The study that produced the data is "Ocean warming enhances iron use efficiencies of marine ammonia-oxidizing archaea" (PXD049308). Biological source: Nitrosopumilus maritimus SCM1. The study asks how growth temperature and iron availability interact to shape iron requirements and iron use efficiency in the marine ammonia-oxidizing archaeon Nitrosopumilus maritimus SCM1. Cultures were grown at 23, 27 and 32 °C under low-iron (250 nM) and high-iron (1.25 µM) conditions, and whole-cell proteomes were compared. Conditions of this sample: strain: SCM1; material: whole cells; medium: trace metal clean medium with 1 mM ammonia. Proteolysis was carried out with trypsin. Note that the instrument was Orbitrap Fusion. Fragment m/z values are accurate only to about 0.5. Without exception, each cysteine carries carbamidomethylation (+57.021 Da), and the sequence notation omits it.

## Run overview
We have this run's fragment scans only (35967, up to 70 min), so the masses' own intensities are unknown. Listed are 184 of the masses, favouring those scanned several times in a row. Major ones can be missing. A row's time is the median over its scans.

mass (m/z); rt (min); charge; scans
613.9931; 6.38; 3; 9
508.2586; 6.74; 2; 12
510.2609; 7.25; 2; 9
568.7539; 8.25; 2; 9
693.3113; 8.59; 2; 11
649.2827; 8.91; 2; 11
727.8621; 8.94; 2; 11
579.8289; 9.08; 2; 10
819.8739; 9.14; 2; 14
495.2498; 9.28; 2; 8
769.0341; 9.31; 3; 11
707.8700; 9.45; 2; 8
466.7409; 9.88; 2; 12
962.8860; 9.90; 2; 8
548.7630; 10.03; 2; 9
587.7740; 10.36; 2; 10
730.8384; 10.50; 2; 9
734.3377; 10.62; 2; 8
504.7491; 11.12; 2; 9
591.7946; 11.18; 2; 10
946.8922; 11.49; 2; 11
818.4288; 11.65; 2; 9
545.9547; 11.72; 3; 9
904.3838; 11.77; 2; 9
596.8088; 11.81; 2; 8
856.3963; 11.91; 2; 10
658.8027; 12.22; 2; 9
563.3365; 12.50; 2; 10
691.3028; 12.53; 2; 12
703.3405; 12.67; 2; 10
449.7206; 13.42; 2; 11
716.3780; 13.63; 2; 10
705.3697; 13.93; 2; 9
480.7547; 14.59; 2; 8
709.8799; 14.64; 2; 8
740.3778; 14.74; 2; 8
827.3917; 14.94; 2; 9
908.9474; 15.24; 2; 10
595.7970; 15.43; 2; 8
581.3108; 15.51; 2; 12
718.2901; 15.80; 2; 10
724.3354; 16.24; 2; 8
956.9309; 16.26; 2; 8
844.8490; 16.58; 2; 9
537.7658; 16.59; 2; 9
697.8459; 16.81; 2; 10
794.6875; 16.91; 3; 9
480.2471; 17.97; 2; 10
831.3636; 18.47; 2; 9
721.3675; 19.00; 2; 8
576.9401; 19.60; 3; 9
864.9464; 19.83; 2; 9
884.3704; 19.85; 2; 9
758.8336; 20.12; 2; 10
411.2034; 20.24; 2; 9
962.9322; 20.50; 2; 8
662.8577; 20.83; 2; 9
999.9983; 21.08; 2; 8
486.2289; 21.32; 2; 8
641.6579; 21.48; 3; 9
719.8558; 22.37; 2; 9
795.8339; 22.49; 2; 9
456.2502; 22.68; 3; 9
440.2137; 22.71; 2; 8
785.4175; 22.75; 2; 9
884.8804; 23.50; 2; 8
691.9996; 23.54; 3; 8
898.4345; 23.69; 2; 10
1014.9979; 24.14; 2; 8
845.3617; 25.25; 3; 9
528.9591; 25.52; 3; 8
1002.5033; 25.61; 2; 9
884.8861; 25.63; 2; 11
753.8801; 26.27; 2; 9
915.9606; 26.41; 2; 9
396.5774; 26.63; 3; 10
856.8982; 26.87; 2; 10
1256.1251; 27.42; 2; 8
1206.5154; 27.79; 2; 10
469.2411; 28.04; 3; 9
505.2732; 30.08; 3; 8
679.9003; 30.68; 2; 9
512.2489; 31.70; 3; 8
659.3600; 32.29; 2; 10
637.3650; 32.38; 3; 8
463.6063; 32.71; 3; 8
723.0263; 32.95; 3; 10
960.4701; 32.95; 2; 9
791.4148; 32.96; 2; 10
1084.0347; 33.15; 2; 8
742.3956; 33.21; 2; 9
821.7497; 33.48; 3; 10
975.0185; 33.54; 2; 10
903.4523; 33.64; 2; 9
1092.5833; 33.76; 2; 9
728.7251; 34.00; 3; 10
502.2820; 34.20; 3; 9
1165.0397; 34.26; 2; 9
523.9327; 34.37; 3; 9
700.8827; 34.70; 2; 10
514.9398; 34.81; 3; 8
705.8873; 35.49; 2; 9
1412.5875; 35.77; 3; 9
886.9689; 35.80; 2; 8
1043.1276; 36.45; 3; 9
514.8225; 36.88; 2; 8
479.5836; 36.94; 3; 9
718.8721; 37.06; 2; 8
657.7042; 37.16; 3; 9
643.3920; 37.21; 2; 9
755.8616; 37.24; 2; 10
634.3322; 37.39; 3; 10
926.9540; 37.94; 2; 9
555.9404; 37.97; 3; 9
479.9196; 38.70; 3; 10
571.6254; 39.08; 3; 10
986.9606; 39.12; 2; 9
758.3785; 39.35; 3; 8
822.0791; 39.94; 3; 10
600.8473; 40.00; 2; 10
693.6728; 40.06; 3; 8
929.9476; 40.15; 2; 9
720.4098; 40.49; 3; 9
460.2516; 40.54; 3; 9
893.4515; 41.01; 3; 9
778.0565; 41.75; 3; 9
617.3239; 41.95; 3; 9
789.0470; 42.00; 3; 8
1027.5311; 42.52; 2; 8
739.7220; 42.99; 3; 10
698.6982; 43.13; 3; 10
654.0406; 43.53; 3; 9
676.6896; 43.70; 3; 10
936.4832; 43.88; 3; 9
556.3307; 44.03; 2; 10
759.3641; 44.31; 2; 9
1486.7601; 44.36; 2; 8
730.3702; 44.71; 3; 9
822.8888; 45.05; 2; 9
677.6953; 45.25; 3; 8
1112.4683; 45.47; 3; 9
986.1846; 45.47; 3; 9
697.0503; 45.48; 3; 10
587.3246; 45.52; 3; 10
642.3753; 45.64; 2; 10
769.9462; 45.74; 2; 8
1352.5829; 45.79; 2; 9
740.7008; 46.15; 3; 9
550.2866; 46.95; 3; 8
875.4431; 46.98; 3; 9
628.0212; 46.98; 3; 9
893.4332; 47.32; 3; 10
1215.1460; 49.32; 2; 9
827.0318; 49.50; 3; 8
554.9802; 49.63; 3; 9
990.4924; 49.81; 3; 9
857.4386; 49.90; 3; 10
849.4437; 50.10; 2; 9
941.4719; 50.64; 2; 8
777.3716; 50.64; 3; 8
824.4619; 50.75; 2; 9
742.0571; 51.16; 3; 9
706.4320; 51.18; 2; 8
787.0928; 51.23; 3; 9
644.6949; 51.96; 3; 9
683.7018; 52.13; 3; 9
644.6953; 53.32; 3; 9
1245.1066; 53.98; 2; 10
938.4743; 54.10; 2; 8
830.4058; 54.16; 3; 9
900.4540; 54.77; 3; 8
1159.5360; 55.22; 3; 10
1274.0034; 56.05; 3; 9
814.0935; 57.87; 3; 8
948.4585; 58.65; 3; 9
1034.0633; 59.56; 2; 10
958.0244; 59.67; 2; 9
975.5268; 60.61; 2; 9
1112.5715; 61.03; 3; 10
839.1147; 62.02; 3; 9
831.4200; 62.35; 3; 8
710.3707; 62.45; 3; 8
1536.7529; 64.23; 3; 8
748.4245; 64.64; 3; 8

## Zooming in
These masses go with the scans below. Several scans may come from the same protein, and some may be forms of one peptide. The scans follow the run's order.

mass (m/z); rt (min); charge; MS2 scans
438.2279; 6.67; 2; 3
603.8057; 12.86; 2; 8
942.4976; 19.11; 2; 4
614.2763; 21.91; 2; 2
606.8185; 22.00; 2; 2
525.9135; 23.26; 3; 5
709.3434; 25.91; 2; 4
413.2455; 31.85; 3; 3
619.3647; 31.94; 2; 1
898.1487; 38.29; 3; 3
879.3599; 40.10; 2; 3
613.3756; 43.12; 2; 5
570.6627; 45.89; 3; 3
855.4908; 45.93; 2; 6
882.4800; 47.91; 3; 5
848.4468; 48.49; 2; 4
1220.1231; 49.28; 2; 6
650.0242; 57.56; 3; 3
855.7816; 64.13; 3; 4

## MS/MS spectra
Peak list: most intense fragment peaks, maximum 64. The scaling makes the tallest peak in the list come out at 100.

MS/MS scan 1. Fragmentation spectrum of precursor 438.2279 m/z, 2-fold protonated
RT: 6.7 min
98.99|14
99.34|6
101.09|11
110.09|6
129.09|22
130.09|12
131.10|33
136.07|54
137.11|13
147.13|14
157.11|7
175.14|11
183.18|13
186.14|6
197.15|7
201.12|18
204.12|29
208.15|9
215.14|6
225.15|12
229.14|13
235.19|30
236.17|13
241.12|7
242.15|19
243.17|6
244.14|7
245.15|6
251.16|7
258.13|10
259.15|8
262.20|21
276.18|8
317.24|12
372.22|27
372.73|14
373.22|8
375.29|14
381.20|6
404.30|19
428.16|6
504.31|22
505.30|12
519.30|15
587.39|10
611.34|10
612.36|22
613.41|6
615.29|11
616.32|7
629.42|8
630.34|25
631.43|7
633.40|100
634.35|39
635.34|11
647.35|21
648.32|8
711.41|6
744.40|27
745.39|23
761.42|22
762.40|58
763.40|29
Proposed peptide: LDQDSLGK - 0.99
Protein: Fumarate lyase (Nmar_1260, A9A1H7)
What each peak is: 129.09 = y1-H2O | 147.13 = y1 | 186.14 = y2-H2O | 201.12 = a2 | 204.12 = y2 | 229.14 = b2 | 251.16 = y5-H2O^2 | 317.24 = y3 | 404.30 = y4 | 519.30 = y5 | 629.42 = y6-H2O | 630.34 = y6-NH3 | 631.43 = y6-NH3 isotope | 647.35 = y6 | 648.32 = y6 isotope | 711.41 = b7-H2O | 744.40 = y7-H2O | 762.40 = y7 | 763.40 = y7 isotope

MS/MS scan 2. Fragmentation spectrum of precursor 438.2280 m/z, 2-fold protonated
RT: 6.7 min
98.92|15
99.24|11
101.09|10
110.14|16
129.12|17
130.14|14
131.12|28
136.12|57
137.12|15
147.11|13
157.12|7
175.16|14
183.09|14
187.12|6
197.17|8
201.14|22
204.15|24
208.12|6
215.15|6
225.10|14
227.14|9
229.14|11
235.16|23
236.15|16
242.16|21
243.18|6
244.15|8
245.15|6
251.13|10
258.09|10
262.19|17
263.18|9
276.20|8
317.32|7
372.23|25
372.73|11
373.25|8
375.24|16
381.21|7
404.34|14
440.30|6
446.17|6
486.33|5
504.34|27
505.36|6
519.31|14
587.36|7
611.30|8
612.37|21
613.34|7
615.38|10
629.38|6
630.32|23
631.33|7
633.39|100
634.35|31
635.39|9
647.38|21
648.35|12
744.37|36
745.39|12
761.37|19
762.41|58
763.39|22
Same precursor as scan 1 and at about the same time. Shared peaks include that scan's b2, y1, y2, y3, y4, y5, y6 and y7.
Proposed peptide: LDQDSLGK - 0.99
Protein: Fumarate lyase (Nmar_1260, A9A1H7)
What each peak is: 129.12 = y1-H2O | 147.11 = y1 | 187.12 = y2-NH3 | 201.14 = a2 | 204.15 = y2 | 229.14 = b2 | 317.32 = y3 | 404.34 = y4 | 519.31 = y5 | 629.38 = y6-H2O | 630.32 = y6-NH3 | 631.33 = y6-NH3 isotope | 647.38 = y6 | 762.41 = y7 | 763.39 = y7 isotope

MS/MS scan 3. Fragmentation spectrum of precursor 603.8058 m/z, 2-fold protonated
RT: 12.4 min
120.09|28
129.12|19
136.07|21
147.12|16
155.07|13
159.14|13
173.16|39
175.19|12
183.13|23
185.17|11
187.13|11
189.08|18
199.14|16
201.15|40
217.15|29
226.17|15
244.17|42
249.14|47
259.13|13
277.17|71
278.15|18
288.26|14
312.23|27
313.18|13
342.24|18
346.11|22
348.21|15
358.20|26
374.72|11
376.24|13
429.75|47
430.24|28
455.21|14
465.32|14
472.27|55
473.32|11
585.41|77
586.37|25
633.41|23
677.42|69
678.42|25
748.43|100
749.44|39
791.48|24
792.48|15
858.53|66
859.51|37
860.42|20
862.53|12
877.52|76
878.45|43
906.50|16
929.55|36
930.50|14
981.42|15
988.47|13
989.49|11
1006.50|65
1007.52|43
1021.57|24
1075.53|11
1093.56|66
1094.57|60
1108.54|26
Proposed peptide: LSEEYLNNPK - 0.99
Protein: DEAD/DEAH box helicase domain protein (Nmar_1182, A9A5S3)
What each peak is: 129.12 = y1-H2O | 136.07 = immonium Y | 147.12 = y1 | 173.16 = a2 | 183.13 = b2-H2O | 201.15 = b2 | 226.17 = y2-H2O | 244.17 = y2 | 312.23 = b3-H2O | 358.20 = y3 | 374.72 = y6^2 | 455.21 = y4-NH3 | 472.27 = y4 | 473.32 = y4 isotope | 585.41 = y5 | 586.37 = y5 isotope | 748.43 = y6 | 749.44 = y6 isotope | 877.52 = y7 | 878.45 = y7 isotope | 988.47 = y8-H2O | 1006.50 = y8 | 1007.52 = y8 isotope | 1075.53 = y9-H2O | 1093.56 = y9

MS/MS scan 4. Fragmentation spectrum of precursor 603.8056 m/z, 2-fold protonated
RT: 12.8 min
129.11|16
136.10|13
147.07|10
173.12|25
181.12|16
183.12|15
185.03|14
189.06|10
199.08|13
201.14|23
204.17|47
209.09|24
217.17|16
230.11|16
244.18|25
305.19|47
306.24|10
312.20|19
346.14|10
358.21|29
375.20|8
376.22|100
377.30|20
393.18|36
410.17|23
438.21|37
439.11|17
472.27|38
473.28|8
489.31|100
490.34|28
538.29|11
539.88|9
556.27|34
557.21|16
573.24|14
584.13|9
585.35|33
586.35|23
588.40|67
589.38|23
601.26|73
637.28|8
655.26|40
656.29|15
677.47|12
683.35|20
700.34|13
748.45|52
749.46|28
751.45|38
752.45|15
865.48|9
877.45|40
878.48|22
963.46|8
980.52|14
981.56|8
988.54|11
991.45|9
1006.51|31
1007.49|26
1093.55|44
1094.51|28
Same precursor as scan 3 and at about the same time. The peaks in common include that scan's y2, y3, y4, y5, y6, y7, y8 and y9.
Proposed peptide: LSEEYLNNPK - 0.99
Protein: DEAD/DEAH box helicase domain protein (Nmar_1182, A9A5S3)
What each peak is: 129.11 = y1-H2O | 136.10 = immonium Y | 147.07 = y1 | 173.12 = a2 | 183.12 = b2-H2O | 201.14 = b2 | 244.18 = y2 | 312.20 = b3-H2O | 358.21 = y3 | 472.27 = y4 | 473.28 = y4 isotope | 585.35 = y5 | 748.45 = y6 | 749.46 = y6 isotope | 877.45 = y7 | 878.48 = y7 isotope | 963.46 = b8 | 1006.51 = y8 | 1093.55 = y9 | 1094.51 = y9 isotope

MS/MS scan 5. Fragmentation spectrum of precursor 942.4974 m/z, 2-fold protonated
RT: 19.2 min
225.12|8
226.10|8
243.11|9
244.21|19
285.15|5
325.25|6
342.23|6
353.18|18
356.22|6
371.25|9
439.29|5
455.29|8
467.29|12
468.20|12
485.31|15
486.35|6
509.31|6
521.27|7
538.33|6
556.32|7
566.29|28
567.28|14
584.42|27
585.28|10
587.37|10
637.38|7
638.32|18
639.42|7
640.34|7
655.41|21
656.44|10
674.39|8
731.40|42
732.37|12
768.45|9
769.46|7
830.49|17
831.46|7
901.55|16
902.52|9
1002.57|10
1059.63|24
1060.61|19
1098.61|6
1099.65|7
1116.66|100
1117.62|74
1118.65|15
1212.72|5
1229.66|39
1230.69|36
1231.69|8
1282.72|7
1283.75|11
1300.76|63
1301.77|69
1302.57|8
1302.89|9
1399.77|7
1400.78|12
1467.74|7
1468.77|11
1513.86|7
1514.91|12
Proposed peptide: ELQNVALGGTAVGSGANTPK - 0.99
Protein: Fumarate lyase (Nmar_1260, A9A1H7)
What each peak is: 225.12 = b2-H2O | 243.11 = b2 | 244.21 = y2 | 353.18 = b3-H2O | 371.25 = b3 | 467.29 = b4-H2O | 485.31 = b4 | 486.35 = b4 isotope | 556.32 = a5 | 566.29 = b5-H2O | 584.42 = b5 | 585.28 = b5 isotope | 587.37 = y6 | 637.38 = b6-H2O | 638.32 = b6-NH3 | 639.42 = b6-NH3 isotope | 655.41 = b6 | 674.39 = y7 | 731.40 = y8 | 732.37 = y8 isotope | 768.45 = b7 | 830.49 = y9 | 831.46 = y9 isotope | 901.55 = y10 | 902.52 = y10 isotope | 1002.57 = y11 | 1059.63 = y12 | 1060.61 = y12 isotope | 1098.61 = y13-H2O | 1099.65 = y13-NH3 | 1116.66 = y13 | 1117.62 = y13 isotope | 1212.72 = y14-NH3 | 1229.66 = y14 | 1230.69 = y14 isotope | 1282.72 = y15-H2O | 1283.75 = y15-NH3 | 1300.76 = y15 | 1399.77 = y16 | 1513.86 = y17

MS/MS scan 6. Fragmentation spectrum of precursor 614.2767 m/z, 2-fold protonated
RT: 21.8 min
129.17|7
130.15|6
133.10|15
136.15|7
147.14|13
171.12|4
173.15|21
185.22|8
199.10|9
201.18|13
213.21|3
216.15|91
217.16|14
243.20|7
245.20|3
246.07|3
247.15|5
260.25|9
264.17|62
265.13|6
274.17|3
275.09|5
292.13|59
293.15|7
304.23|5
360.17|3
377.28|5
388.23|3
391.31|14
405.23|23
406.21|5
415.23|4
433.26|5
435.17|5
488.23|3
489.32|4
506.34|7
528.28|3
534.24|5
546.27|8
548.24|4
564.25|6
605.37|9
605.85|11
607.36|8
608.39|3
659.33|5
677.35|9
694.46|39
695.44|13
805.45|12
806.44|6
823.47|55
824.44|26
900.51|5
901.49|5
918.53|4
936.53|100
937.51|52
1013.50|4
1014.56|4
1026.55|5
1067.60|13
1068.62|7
Proposed peptide: CMLESTDMIK - 0.99
Protein: Fumarate lyase (Nmar_1260, A9A1H7)
What each peak is: 129.17 = y1-H2O | 133.10 = a1 | 147.14 = y1 | 243.20 = y2-NH3 | 260.25 = y2 | 264.17 = a2 | 274.17 = b2-H2O | 292.13 = b2 | 304.23 = y5^2 | 377.28 = a3 | 391.31 = y3 | 405.23 = b3 | 406.21 = b3 isotope | 488.23 = y4-H2O | 489.32 = y4-NH3 | 534.24 = b4 | 605.37 = precursor-H2O^2 | 607.36 = y5 | 608.39 = y5 isotope | 677.35 = y6-NH3 | 694.46 = y6 | 695.44 = y6 isotope | 805.45 = y7-H2O | 823.47 = y7 | 824.44 = y7 isotope | 918.53 = y8-H2O | 936.53 = y8 | 937.51 = y8 isotope | 1067.60 = y9 | 1068.62 = y9 isotope

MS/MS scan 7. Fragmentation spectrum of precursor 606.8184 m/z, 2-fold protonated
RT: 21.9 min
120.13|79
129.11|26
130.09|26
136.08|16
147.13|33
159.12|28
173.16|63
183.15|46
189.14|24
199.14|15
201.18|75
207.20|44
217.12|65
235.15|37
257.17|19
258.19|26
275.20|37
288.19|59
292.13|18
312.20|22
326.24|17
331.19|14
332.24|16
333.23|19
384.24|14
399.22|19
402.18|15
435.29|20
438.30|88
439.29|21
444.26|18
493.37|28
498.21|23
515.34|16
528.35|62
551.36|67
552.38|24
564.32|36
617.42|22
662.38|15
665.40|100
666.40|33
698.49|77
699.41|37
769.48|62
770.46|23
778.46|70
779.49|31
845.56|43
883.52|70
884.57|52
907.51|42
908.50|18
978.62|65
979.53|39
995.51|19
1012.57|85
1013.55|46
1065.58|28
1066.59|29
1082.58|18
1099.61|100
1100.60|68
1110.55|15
Proposed peptide: LSENAFLYQK - 0.99
Protein: DUF432 domain-containing protein (Nmar_0972, A9A3D6)
What each peak is: 120.13 = immonium F | 129.11 = y1-H2O | 136.08 = immonium Y | 147.13 = y1 | 173.16 = a2 | 183.15 = b2-H2O | 201.18 = b2 | 257.17 = y2-H2O | 258.19 = y2-NH3 | 275.20 = y2 | 312.20 = b3-H2O | 438.30 = y3 | 439.29 = y3 isotope | 444.26 = b4 | 515.34 = b5 | 551.36 = y4 | 552.38 = y4 isotope | 662.38 = b6 | 698.49 = y5 | 699.41 = y5 isotope | 769.48 = y6 | 770.46 = y6 isotope | 883.52 = y7 | 995.51 = y8-NH3 | 1012.57 = y8 | 1013.55 = y8 isotope | 1066.59 = b9 | 1082.58 = y9-NH3 | 1099.61 = y9 | 1100.60 = y9 isotope

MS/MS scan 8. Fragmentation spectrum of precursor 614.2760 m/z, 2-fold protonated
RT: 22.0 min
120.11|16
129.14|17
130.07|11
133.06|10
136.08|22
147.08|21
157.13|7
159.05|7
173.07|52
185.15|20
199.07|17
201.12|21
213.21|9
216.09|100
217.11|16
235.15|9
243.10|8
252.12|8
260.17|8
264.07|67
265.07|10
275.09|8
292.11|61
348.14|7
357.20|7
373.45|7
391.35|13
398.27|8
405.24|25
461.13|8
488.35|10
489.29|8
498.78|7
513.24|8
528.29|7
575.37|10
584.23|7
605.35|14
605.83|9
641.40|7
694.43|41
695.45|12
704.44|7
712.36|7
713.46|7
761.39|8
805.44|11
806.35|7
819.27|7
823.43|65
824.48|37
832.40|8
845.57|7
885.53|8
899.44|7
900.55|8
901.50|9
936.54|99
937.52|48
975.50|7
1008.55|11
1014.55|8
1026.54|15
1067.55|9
The same precursor as scan 6 and at about the same time. Shared peaks include scan 6's b3, y1, y2, y3, y6, y7, y8 and y9.
Proposed peptide: CMLESTDMIK - 0.99
Protein: Fumarate lyase (Nmar_1260, A9A1H7)
What each peak is: 129.14 = y1-H2O | 133.06 = a1 | 147.08 = y1 | 260.17 = y2 | 264.07 = a2 | 275.09 = b2-NH3 | 292.11 = b2 | 391.35 = y3 | 405.24 = b3 | 488.35 = y4-H2O | 605.35 = precursor-H2O^2 | 694.43 = y6 | 695.45 = y6 isotope | 704.44 = b6-H2O | 805.44 = y7-H2O | 819.27 = b7-H2O | 823.43 = y7 | 824.48 = y7 isotope | 936.54 = y8 | 937.52 = y8 isotope | 1067.55 = y9

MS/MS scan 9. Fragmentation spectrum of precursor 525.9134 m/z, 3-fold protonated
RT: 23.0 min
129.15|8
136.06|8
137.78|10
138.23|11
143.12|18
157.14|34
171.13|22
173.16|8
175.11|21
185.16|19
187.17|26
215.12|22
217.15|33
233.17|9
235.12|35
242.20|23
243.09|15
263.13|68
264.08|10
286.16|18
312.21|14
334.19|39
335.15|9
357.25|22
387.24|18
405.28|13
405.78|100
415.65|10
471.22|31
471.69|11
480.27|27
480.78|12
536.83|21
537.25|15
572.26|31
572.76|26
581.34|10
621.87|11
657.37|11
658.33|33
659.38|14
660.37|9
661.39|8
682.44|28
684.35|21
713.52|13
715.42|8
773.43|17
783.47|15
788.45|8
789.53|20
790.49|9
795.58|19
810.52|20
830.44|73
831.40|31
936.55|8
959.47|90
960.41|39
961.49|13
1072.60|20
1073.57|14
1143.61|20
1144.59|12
Proposed peptide: FDAVAIEGDMSQHR - 0.99
Protein: DEAD/DEAH box helicase domain protein (Nmar_1182, A9A5S3)
What each peak is: 157.14 = y1-H2O | 175.11 = y1 | 217.15 = b4^2 | 235.12 = a2 | 263.13 = b2 | 312.21 = y2 | 334.19 = b3 | 387.24 = y6^2 | 405.28 = a4 | 415.65 = y7^2 | 480.27 = y8^2 | 536.83 = y9^2 | 572.26 = y10^2 | 621.87 = y11^2 | 657.37 = y12^2 | 658.33 = y5 | 659.38 = y5 isotope | 773.43 = y6 | 830.44 = y7 | 831.40 = y7 isotope | 959.47 = y8 | 960.41 = y8 isotope | 1072.60 = y9 | 1073.57 = y9 isotope | 1143.61 = y10 | 1144.59 = y10 isotope

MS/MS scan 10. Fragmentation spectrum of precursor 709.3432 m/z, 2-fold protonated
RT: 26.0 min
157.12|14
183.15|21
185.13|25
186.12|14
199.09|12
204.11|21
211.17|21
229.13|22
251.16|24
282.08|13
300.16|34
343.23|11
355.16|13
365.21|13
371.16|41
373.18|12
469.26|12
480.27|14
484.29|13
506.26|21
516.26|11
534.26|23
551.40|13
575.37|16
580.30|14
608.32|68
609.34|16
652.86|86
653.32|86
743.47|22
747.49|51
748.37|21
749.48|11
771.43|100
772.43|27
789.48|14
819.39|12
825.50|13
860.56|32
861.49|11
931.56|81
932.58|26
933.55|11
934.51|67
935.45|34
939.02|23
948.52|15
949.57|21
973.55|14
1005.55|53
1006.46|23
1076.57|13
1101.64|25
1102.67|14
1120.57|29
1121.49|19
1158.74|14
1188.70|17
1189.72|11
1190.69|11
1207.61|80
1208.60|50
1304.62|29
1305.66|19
Proposed peptide: IPSDAYYGAFTGR - 0.99
Protein: Fumarate lyase (Nmar_1260, A9A1H7)
What each peak is: 157.12 = y1-H2O | 183.15 = a2 | 211.17 = b2 | 480.27 = y4 | 484.29 = b5 | 551.40 = y5 | 608.32 = y6 | 609.34 = y6 isotope | 652.86 = y12^2 | 771.43 = y7 | 772.43 = y7 isotope | 934.51 = y8 | 935.45 = y8 isotope | 1005.55 = y9 | 1006.46 = y9 isotope | 1120.57 = y10 | 1121.49 = y10 isotope | 1207.61 = y11 | 1208.60 = y11 isotope | 1304.62 = y12 | 1305.66 = y12 isotope

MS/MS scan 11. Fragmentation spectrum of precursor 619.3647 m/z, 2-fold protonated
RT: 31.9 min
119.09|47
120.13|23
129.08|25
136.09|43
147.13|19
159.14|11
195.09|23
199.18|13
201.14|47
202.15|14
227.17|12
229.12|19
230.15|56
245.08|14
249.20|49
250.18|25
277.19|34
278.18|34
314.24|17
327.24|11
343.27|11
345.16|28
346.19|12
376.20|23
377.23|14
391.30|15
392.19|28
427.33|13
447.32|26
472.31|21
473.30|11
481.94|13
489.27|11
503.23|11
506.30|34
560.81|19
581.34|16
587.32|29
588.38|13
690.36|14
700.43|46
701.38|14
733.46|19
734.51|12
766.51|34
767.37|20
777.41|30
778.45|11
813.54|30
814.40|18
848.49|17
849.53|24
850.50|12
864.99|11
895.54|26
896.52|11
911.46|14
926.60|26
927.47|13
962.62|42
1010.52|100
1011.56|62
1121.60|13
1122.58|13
Proposed peptide: YLIDFIKPTK - 0.99
Protein: DEAD/DEAH box helicase domain protein (Nmar_1182, A9A5S3)
What each peak is: 129.08 = y1-H2O | 147.13 = y1 | 230.15 = y2-H2O | 249.20 = a2 | 277.19 = b2 | 327.24 = y3-H2O | 345.16 = y3 | 733.46 = y6 | 734.51 = y6 isotope | 848.49 = y7

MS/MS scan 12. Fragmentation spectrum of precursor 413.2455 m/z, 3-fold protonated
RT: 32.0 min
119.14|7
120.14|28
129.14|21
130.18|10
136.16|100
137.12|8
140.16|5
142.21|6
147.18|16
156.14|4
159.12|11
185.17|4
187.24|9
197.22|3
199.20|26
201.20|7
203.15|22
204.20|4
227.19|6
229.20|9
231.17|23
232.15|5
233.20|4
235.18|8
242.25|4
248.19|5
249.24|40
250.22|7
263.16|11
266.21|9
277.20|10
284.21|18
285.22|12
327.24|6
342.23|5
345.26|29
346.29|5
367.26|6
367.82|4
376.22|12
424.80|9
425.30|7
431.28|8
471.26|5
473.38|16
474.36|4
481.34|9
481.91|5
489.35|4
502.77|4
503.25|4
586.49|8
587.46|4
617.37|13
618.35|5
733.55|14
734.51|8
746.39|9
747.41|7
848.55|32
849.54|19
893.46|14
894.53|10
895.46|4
Same neutral mass as scan 11, in a different charge state and at about the same time. The peaks in common include scan 11's b2, y1, y3, y6 and y7.
Proposed peptide: YLIDFIKPTK - 0.99
Protein: DEAD/DEAH box helicase domain protein (Nmar_1182, A9A5S3)
What each peak is: 120.14 = immonium F | 129.14 = y1-H2O | 136.16 = immonium Y | 147.18 = y1 | 231.17 = y2-NH3 | 248.19 = y2 | 249.24 = a2 | 277.20 = b2 | 345.26 = y3 | 367.26 = y6^2 | 424.80 = y7^2 | 473.38 = y4 | 474.36 = y4 isotope | 481.34 = y8^2 | 586.49 = y5 | 587.46 = y5 isotope | 733.55 = y6 | 734.51 = y6 isotope | 848.55 = y7 | 849.54 = y7 isotope | 893.46 = b7 | 894.53 = b7 isotope

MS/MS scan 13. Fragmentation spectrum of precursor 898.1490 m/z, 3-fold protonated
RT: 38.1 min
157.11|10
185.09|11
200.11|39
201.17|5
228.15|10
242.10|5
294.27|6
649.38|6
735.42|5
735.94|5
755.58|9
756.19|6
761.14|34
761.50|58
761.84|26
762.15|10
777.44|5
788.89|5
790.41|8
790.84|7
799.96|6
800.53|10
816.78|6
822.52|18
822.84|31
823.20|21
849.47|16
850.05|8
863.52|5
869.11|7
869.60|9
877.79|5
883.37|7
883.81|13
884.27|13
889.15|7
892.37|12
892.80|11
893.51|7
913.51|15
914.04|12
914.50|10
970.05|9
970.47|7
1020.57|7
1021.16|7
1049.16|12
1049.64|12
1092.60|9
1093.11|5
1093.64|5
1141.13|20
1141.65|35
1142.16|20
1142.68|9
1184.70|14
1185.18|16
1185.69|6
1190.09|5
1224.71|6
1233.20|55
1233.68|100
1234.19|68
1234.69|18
Proposed peptide: NIPSPSGTIQVEICPIRPLNYPAR - 0.99
Protein: DUF432 domain-containing protein (Nmar_0972, A9A3D6)
What each peak is: 157.11 = y1-H2O | 200.11 = a2 | 228.15 = b2 | 735.42 = y12^2 | 761.50 = y20^3 | 790.41 = y21^3 | 799.96 = y13^2 | 822.84 = y22^3 | 849.47 = y14^2 or b9-H2O | 892.37 = precursor-H2O^3 | 913.51 = y15^2 | 970.05 = y16^2 | 1020.57 = y17^2 | 1049.16 = y18^2 | 1092.60 = y19^2 | 1141.13 = y20^2 | 1184.70 = y21^2 | 1233.20 = y22^2

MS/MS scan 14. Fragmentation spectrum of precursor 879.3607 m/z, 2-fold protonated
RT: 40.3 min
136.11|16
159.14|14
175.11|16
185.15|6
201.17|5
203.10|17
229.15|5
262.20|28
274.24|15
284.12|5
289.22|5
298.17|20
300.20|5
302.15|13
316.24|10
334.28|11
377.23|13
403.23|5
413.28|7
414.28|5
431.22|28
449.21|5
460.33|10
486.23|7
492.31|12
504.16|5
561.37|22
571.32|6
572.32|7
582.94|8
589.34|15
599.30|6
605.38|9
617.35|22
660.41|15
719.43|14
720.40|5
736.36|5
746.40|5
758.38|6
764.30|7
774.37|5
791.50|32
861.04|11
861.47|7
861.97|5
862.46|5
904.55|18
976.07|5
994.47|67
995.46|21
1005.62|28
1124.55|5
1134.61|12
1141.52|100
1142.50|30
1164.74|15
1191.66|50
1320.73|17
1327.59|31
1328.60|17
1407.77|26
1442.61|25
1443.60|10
Proposed peptide: DSLDWFDCNLDDSR - 0.99
Protein: DUF432 domain-containing protein (Nmar_0972, A9A3D6)
What each peak is: 159.14 = immonium W | 175.11 = y1 or a2 | 185.15 = b2-H2O | 203.10 = b2 | 262.20 = y2 | 298.17 = b3-H2O | 316.24 = b3 | 377.23 = y3 | 403.23 = a4 | 413.28 = b4-H2O | 431.22 = b4 | 492.31 = y4 | 571.32 = y9^2 | 589.34 = a5 | 599.30 = b5-H2O | 605.38 = y5 | 617.35 = b5 | 719.43 = y6 | 720.40 = y6 isotope | 736.36 = a6 | 746.40 = b6-H2O | 764.30 = b6 | 994.47 = y8 | 995.46 = y8 isotope | 1124.55 = y9-NH3 | 1141.52 = y9 | 1142.50 = y9 isotope | 1327.59 = y10 | 1328.60 = y10 isotope | 1442.61 = y11 | 1443.60 = y11 isotope

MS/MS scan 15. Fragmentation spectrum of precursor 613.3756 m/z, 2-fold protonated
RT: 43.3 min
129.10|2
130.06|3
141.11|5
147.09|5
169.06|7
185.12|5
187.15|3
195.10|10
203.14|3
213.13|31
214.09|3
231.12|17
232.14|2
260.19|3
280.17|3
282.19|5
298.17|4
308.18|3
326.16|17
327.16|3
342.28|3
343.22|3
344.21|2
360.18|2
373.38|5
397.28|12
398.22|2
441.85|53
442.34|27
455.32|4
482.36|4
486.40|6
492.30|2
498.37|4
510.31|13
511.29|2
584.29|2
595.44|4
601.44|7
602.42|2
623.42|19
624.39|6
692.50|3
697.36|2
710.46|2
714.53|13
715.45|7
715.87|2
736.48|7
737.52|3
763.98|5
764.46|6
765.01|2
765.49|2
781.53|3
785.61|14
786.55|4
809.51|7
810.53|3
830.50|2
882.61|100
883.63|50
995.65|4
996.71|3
Proposed peptide: ETIPAIDILIK - 0.99
Protein: Fumarate lyase (Nmar_1260, A9A1H7)
What each peak is: 129.10 = y1-H2O | 130.06 = y1-NH3 | 147.09 = y1 | 203.14 = a2 | 213.13 = b2-H2O | 231.12 = b2 | 260.19 = y2 | 326.16 = b3-H2O | 344.21 = b3 | 373.38 = y3 | 441.85 = y8^2 | 486.40 = y4 | 498.37 = y9^2 | 601.44 = y5 | 602.42 = y5 isotope | 714.53 = y6 | 715.45 = y6 isotope | 785.61 = y7 | 786.55 = y7 isotope | 882.61 = y8 | 883.63 = y8 isotope | 995.65 = y9 | 996.71 = y9 isotope

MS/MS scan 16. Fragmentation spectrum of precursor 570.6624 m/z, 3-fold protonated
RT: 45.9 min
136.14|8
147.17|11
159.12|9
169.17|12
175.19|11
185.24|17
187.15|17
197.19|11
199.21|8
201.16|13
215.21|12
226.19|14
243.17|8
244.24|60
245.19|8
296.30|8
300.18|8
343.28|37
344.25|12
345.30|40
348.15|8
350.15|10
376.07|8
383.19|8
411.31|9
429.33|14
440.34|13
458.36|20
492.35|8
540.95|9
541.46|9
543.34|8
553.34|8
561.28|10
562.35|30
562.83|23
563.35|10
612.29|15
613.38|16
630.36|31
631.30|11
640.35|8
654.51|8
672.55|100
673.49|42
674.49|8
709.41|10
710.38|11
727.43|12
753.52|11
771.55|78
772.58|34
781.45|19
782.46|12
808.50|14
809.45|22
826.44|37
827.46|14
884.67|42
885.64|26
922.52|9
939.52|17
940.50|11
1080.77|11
Proposed peptide: ADIENSPVIVTLLTPK - 0.99
Protein: Fumarate lyase (Nmar_1260, A9A1H7)
What each peak is: 147.17 = y1 | 159.12 = a2 | 169.17 = b2-H2O | 187.15 = b2 | 226.19 = y2-H2O | 244.24 = y2 | 300.18 = b3 | 345.30 = y3 | 411.31 = b4-H2O | 429.33 = b4 | 440.34 = y4-H2O | 458.36 = y4 | 492.35 = y9^2 | 540.95 = y10^2 | 543.34 = b5 | 553.34 = y5-H2O | 612.29 = b6-H2O | 630.36 = b6 | 631.30 = b6 isotope | 654.51 = y6-H2O | 672.55 = y6 | 673.49 = y6 isotope | 709.41 = b7-H2O | 710.38 = b7-NH3 | 727.43 = b7 | 753.52 = y7-H2O or y14-H2O^2 | 771.55 = y7 | 772.58 = y7 isotope | 808.50 = b8-H2O | 826.44 = b8 | 827.46 = b8 isotope | 884.67 = y8 | 885.64 = y8 isotope | 939.52 = b9 | 940.50 = b9 isotope | 1080.77 = y10

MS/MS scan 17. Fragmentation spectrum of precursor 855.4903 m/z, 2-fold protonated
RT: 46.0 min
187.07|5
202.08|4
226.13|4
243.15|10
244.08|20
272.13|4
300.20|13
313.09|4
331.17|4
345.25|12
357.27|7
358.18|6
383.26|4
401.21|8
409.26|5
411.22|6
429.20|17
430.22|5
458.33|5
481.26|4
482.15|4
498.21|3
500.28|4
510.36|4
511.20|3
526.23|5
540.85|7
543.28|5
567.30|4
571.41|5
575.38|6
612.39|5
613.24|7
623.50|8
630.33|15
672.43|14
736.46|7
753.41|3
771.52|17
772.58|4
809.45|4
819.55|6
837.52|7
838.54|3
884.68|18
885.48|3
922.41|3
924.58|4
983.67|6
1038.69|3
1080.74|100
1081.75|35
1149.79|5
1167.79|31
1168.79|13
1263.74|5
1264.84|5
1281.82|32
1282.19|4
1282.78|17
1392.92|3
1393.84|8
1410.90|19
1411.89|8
Same neutral mass as scan 16, at another charge and at about the same time. The peaks in common include that scan's y2, y3, y4, y6, y7, y8, y10 and y10^2.
Proposed peptide: ADIENSPVIVTLLTPK - 0.99
Protein: Fumarate lyase (Nmar_1260, A9A1H7)
What each peak is: 187.07 = b2 | 226.13 = y2-H2O | 244.08 = y2 | 272.13 = a3 | 300.20 = b3 | 345.25 = y3 | 401.21 = a4 | 411.22 = b4-H2O | 429.20 = b4 | 430.22 = b4 isotope | 458.33 = y4 | 526.23 = b5-NH3 | 540.85 = y10^2 | 543.28 = b5 | 571.41 = y5 | 612.39 = b6-H2O | 613.24 = b6-NH3 | 630.33 = b6 | 672.43 = y6 | 771.52 = y7 | 772.58 = y7 isotope | 809.45 = b8-NH3 | 884.68 = y8 | 922.41 = b9-NH3 | 983.67 = y9 | 1038.69 = b10 | 1080.74 = y10 | 1081.75 = y10 isotope | 1149.79 = y11-H2O | 1167.79 = y11 | 1168.79 = y11 isotope | 1263.74 = y12-H2O | 1281.82 = y12 | 1392.92 = y13-H2O | 1393.84 = y13-NH3 | 1410.90 = y13 | 1411.89 = y13 isotope

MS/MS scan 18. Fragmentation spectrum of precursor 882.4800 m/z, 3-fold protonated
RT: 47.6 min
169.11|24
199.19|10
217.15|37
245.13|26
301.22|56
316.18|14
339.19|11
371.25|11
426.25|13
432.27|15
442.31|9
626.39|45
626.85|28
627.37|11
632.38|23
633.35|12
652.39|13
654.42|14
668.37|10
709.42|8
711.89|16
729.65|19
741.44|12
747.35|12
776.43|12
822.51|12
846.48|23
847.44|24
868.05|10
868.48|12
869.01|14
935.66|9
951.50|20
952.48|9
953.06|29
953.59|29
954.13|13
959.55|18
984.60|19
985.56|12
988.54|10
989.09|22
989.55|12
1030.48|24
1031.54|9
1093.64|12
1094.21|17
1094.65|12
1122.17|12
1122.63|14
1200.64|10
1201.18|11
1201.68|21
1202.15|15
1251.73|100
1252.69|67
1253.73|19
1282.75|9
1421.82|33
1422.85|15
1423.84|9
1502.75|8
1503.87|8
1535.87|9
Proposed peptide: LMASGPIAGLAEIGIPAVHAGSSIMPGK - 0.99
Protein: Fumarate lyase (Nmar_1260, A9A1H7)
What each peak is: 217.15 = a2 | 245.13 = b2 | 301.22 = y3 | 316.18 = b3 | 432.27 = y4 | 442.31 = b5-H2O | 626.39 = y13^2 | 632.38 = y6 | 633.35 = y6 isotope | 652.39 = b7-H2O | 729.65 = y23^3 | 741.44 = b8 | 776.43 = y8 | 822.51 = b18-H2O^2 | 847.44 = y9 | 868.05 = y18^2 | 935.66 = b20^2 | 953.06 = y20^2 | 984.60 = y10 | 985.56 = y10 isotope | 988.54 = y21^2 | 1093.64 = y23^2 or b12-H2O | 1122.17 = y24^2 | 1201.18 = y26^2 | 1251.73 = y13 | 1252.69 = y13 isotope | 1421.82 = y15 | 1422.85 = y15 isotope

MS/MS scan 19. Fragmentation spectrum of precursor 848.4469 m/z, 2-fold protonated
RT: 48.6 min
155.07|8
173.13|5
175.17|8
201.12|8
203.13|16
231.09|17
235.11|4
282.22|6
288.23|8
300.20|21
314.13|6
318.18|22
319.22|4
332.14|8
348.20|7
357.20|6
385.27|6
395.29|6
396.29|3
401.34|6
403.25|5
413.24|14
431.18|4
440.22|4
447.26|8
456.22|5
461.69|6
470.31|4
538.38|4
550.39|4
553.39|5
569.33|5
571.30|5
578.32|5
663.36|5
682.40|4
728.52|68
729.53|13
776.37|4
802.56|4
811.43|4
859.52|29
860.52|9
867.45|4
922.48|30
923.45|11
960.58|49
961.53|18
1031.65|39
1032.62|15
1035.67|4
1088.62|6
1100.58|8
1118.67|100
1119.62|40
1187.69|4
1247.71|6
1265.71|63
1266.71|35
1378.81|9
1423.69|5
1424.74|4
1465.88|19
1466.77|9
Proposed peptide: VMSLFSATMPTEILR - 0.99
Protein: DEAD/DEAH box helicase domain protein (Nmar_1182, A9A5S3)
What each peak is: 175.17 = y1 | 203.13 = a2 | 231.09 = b2 | 288.23 = y2 | 300.20 = b3-H2O | 318.18 = b3 | 401.34 = y3 | 403.25 = a4 | 413.24 = b4-H2O | 431.18 = b4 | 550.39 = a5 | 578.32 = b5 | 728.52 = y6 | 729.53 = y6 isotope | 859.52 = y7 | 860.52 = y7 isotope | 960.58 = y8 | 961.53 = y8 isotope | 1031.65 = y9 | 1032.62 = y9 isotope | 1100.58 = y10-H2O | 1118.67 = y10 | 1119.62 = y10 isotope | 1247.71 = y11-H2O | 1265.71 = y11 | 1266.71 = y11 isotope | 1378.81 = y12 | 1465.88 = y13 | 1466.77 = y13 isotope

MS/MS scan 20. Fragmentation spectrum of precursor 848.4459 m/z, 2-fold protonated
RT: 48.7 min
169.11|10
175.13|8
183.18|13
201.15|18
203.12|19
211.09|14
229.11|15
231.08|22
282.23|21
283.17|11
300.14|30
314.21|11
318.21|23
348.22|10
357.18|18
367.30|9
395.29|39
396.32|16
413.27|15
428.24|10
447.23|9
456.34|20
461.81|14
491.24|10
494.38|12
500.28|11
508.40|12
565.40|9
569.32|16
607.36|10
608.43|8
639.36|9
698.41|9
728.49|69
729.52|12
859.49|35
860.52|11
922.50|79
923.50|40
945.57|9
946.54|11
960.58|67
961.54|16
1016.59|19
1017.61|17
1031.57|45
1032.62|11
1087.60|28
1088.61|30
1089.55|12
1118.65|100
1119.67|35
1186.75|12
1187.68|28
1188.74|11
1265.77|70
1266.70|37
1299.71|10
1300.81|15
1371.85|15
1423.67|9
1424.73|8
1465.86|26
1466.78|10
Same precursor as scan 19 and at about the same time. Shared peaks include that scan's y1, y6, y7, y8, y9, y10, y11 and y13.
Proposed peptide: VMSLFSATMPTEILR - 0.99
Protein: DEAD/DEAH box helicase domain protein (Nmar_1182, A9A5S3)
What each peak is: 175.13 = y1 | 203.12 = a2 | 231.08 = b2 | 300.14 = b3-H2O | 318.21 = b3 | 413.27 = b4-H2O | 728.49 = y6 | 729.52 = y6 isotope | 859.49 = y7 | 860.52 = y7 isotope | 960.58 = y8 | 961.54 = y8 isotope | 1031.57 = y9 | 1032.62 = y9 isotope | 1118.65 = y10 | 1119.67 = y10 isotope | 1265.77 = y11 | 1266.70 = y11 isotope | 1465.86 = y13 | 1466.78 = y13 isotope

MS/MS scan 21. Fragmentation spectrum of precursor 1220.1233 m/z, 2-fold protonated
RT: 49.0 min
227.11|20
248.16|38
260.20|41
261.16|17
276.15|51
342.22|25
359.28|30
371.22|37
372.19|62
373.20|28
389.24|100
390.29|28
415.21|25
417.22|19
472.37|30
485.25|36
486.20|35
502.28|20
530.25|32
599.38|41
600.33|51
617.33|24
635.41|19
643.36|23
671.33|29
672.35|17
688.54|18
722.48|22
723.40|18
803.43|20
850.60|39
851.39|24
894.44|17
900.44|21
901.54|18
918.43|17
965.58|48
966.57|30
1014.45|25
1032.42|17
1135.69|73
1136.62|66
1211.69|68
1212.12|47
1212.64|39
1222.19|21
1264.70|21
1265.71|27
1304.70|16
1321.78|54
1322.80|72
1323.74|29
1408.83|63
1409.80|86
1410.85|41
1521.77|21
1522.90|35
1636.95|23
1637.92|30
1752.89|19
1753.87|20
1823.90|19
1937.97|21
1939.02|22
Proposed peptide: QFLLDADDLSGEGIDQSYLVIK - 0.99
Protein: DEAD/DEAH box helicase domain protein (Nmar_1182, A9A5S3)
What each peak is: 248.16 = a2 | 260.20 = y2 | 276.15 = b2 | 342.22 = y3-NH3 | 359.28 = y3 | 371.22 = b3-H2O | 372.19 = b3-NH3 | 389.24 = b3 | 390.29 = b3 isotope | 472.37 = y4 | 485.25 = b4-NH3 | 502.28 = b4 | 599.38 = b5-H2O | 600.33 = b5-NH3 | 617.33 = b5 | 635.41 = y5 | 671.33 = b6-NH3 | 688.54 = b6 | 722.48 = y6 | 803.43 = b7 | 850.60 = y7 | 900.44 = b8-H2O | 918.43 = b8 | 965.58 = y8 | 966.57 = y8 isotope | 1014.45 = b9-NH3 | 1135.69 = y10 | 1136.62 = y10 isotope | 1264.70 = y11 | 1304.70 = b12 or y12-NH3 | 1321.78 = y12 | 1408.83 = y13 | 1521.77 = y14 | 1636.95 = y15 | 1937.97 = y18 | 1939.02 = y18 isotope

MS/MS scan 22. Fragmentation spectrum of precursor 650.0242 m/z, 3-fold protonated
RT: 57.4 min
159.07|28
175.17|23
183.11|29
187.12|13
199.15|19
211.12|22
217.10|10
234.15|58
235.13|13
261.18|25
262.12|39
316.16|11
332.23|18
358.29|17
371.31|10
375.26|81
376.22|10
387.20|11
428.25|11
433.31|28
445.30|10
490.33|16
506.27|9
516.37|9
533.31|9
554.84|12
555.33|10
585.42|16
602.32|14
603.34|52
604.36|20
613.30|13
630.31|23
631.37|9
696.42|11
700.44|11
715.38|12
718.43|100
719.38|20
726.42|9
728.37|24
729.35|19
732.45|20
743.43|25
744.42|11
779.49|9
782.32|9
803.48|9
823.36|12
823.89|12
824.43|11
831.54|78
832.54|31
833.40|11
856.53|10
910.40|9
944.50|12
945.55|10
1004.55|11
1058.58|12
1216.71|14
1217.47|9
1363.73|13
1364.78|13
Proposed peptide: NFLPIFSANLIDGLTANK - 0.99
Protein: Fumarate lyase (Nmar_1260, A9A1H7)
What each peak is: 234.15 = a2 | 261.18 = y2 | 262.12 = b2 | 332.23 = y3 | 375.26 = b3 | 376.22 = b3 isotope | 433.31 = y4 | 585.42 = b5 | 603.34 = y6 | 604.36 = y6 isotope | 700.44 = y7-H2O | 715.38 = b6-NH3 | 718.43 = y7 | 719.38 = y7 isotope | 732.45 = b6 | 831.54 = y8 | 832.54 = y8 isotope | 944.50 = y9 | 1004.55 = b9 | 1058.58 = y10 | 1216.71 = y12 | 1363.73 = y13 | 1364.78 = y13 isotope

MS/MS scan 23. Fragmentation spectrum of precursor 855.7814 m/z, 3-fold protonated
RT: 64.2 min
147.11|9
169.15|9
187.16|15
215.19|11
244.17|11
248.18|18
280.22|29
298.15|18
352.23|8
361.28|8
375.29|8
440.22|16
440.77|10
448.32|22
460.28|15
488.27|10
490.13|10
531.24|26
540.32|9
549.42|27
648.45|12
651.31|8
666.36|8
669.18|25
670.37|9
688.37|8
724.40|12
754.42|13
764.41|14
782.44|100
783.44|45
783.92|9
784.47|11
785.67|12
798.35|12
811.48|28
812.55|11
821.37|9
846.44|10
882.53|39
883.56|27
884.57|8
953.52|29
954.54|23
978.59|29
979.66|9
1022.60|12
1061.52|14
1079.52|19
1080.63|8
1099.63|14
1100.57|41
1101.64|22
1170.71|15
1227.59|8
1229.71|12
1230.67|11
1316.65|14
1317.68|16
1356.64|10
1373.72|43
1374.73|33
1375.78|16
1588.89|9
Proposed peptide: THLMDALPVTLGSEFAAYVTSITK - 0.98
Protein: Fumarate lyase (Nmar_1260, A9A1H7)
What each peak is: 147.11 = y1 | 248.18 = y2 | 352.23 = b3 | 361.28 = y3 | 440.22 = b8^2 | 448.32 = y4 | 540.32 = b10^2 | 549.42 = y5 | 648.45 = y6 | 651.31 = b6-H2O | 669.18 = b13^2 or b6 | 724.40 = b14-H2O^2 | 754.42 = a7 | 764.41 = b7-H2O | 782.44 = b7 | 783.44 = b7 isotope | 811.48 = y7 | 812.55 = y7 isotope | 882.53 = y8 | 883.56 = y8 isotope | 953.52 = y9 | 978.59 = b9 | 979.66 = b9 isotope | 1061.52 = b10-H2O | 1079.52 = b10 | 1080.63 = b10 isotope | 1100.57 = y10 | 1101.64 = y10 isotope | 1229.71 = y11 | 1316.65 = y12 | 1373.72 = y13 | 1374.73 = y13 isotope

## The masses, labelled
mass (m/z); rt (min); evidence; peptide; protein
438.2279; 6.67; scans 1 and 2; LDQDSLGK; Fumarate lyase (A9A1H7)
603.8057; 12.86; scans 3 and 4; LSEEYLNNPK; DEAD/DEAH box helicase domain protein (A9A5S3)
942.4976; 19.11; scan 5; ELQNVALGGTAVGSGANTPK; Fumarate lyase (A9A1H7)
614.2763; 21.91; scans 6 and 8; CMLESTDMIK; Fumarate lyase (A9A1H7)
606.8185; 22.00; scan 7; LSENAFLYQK; DUF432 domain-containing protein (A9A3D6)
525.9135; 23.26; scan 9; FDAVAIEGDMSQHR; DEAD/DEAH box helicase domain protein (A9A5S3)
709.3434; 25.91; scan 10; IPSDAYYGAFTGR; Fumarate lyase (A9A1H7)
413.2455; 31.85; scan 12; YLIDFIKPTK; DEAD/DEAH box helicase domain protein (A9A5S3)
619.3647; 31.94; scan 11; YLIDFIKPTK; DEAD/DEAH box helicase domain protein (A9A5S3)
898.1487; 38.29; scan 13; NIPSPSGTIQVEICPIRPLNYPAR; DUF432 domain-containing protein (A9A3D6)
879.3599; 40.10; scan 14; DSLDWFDCNLDDSR; DUF432 domain-containing protein (A9A3D6)
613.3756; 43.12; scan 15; ETIPAIDILIK; Fumarate lyase (A9A1H7)
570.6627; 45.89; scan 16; ADIENSPVIVTLLTPK; Fumarate lyase (A9A1H7)
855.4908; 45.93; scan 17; ADIENSPVIVTLLTPK; Fumarate lyase (A9A1H7)
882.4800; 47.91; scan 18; LMASGPIAGLAEIGIPAVHAGSSIMPGK; Fumarate lyase (A9A1H7)
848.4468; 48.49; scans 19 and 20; VMSLFSATMPTEILR; DEAD/DEAH box helicase domain protein (A9A5S3)
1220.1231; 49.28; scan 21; QFLLDADDLSGEGIDQSYLVIK; DEAD/DEAH box helicase domain protein (A9A5S3)
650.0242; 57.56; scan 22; NFLPIFSANLIDGLTANK; Fumarate lyase (A9A1H7)
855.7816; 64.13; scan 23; THLMDALPVTLGSEFAAYVTSITK; Fumarate lyase (A9A1H7)

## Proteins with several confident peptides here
- Scans 1, 2, 5, 6, 8, 10, 15, 16, 17, 18, 22 and 23: 9 peptides of Fumarate lyase (Nmar_1260, A9A1H7). These scans cover residues 5-12, 15-27, 157-167, 185-208, 219-238, 295-322, 366-393 and 398-413 of its 453 residues.
- Scans 3, 4, 9, 11, 12, 19, 20 and 21: 5 peptides of DEAD/DEAH box helicase domain protein (Nmar_1182, A9A5S3). These scans cover residues 176-222, 229-238 and 263-276 of its 440 residues.
- Scans 7, 13 and 14: 3 peptides of DUF432 domain-containing protein (Nmar_0972, A9A3D6). These scans cover residues 43-52, 63-86 and 128-141 of its 258 residues.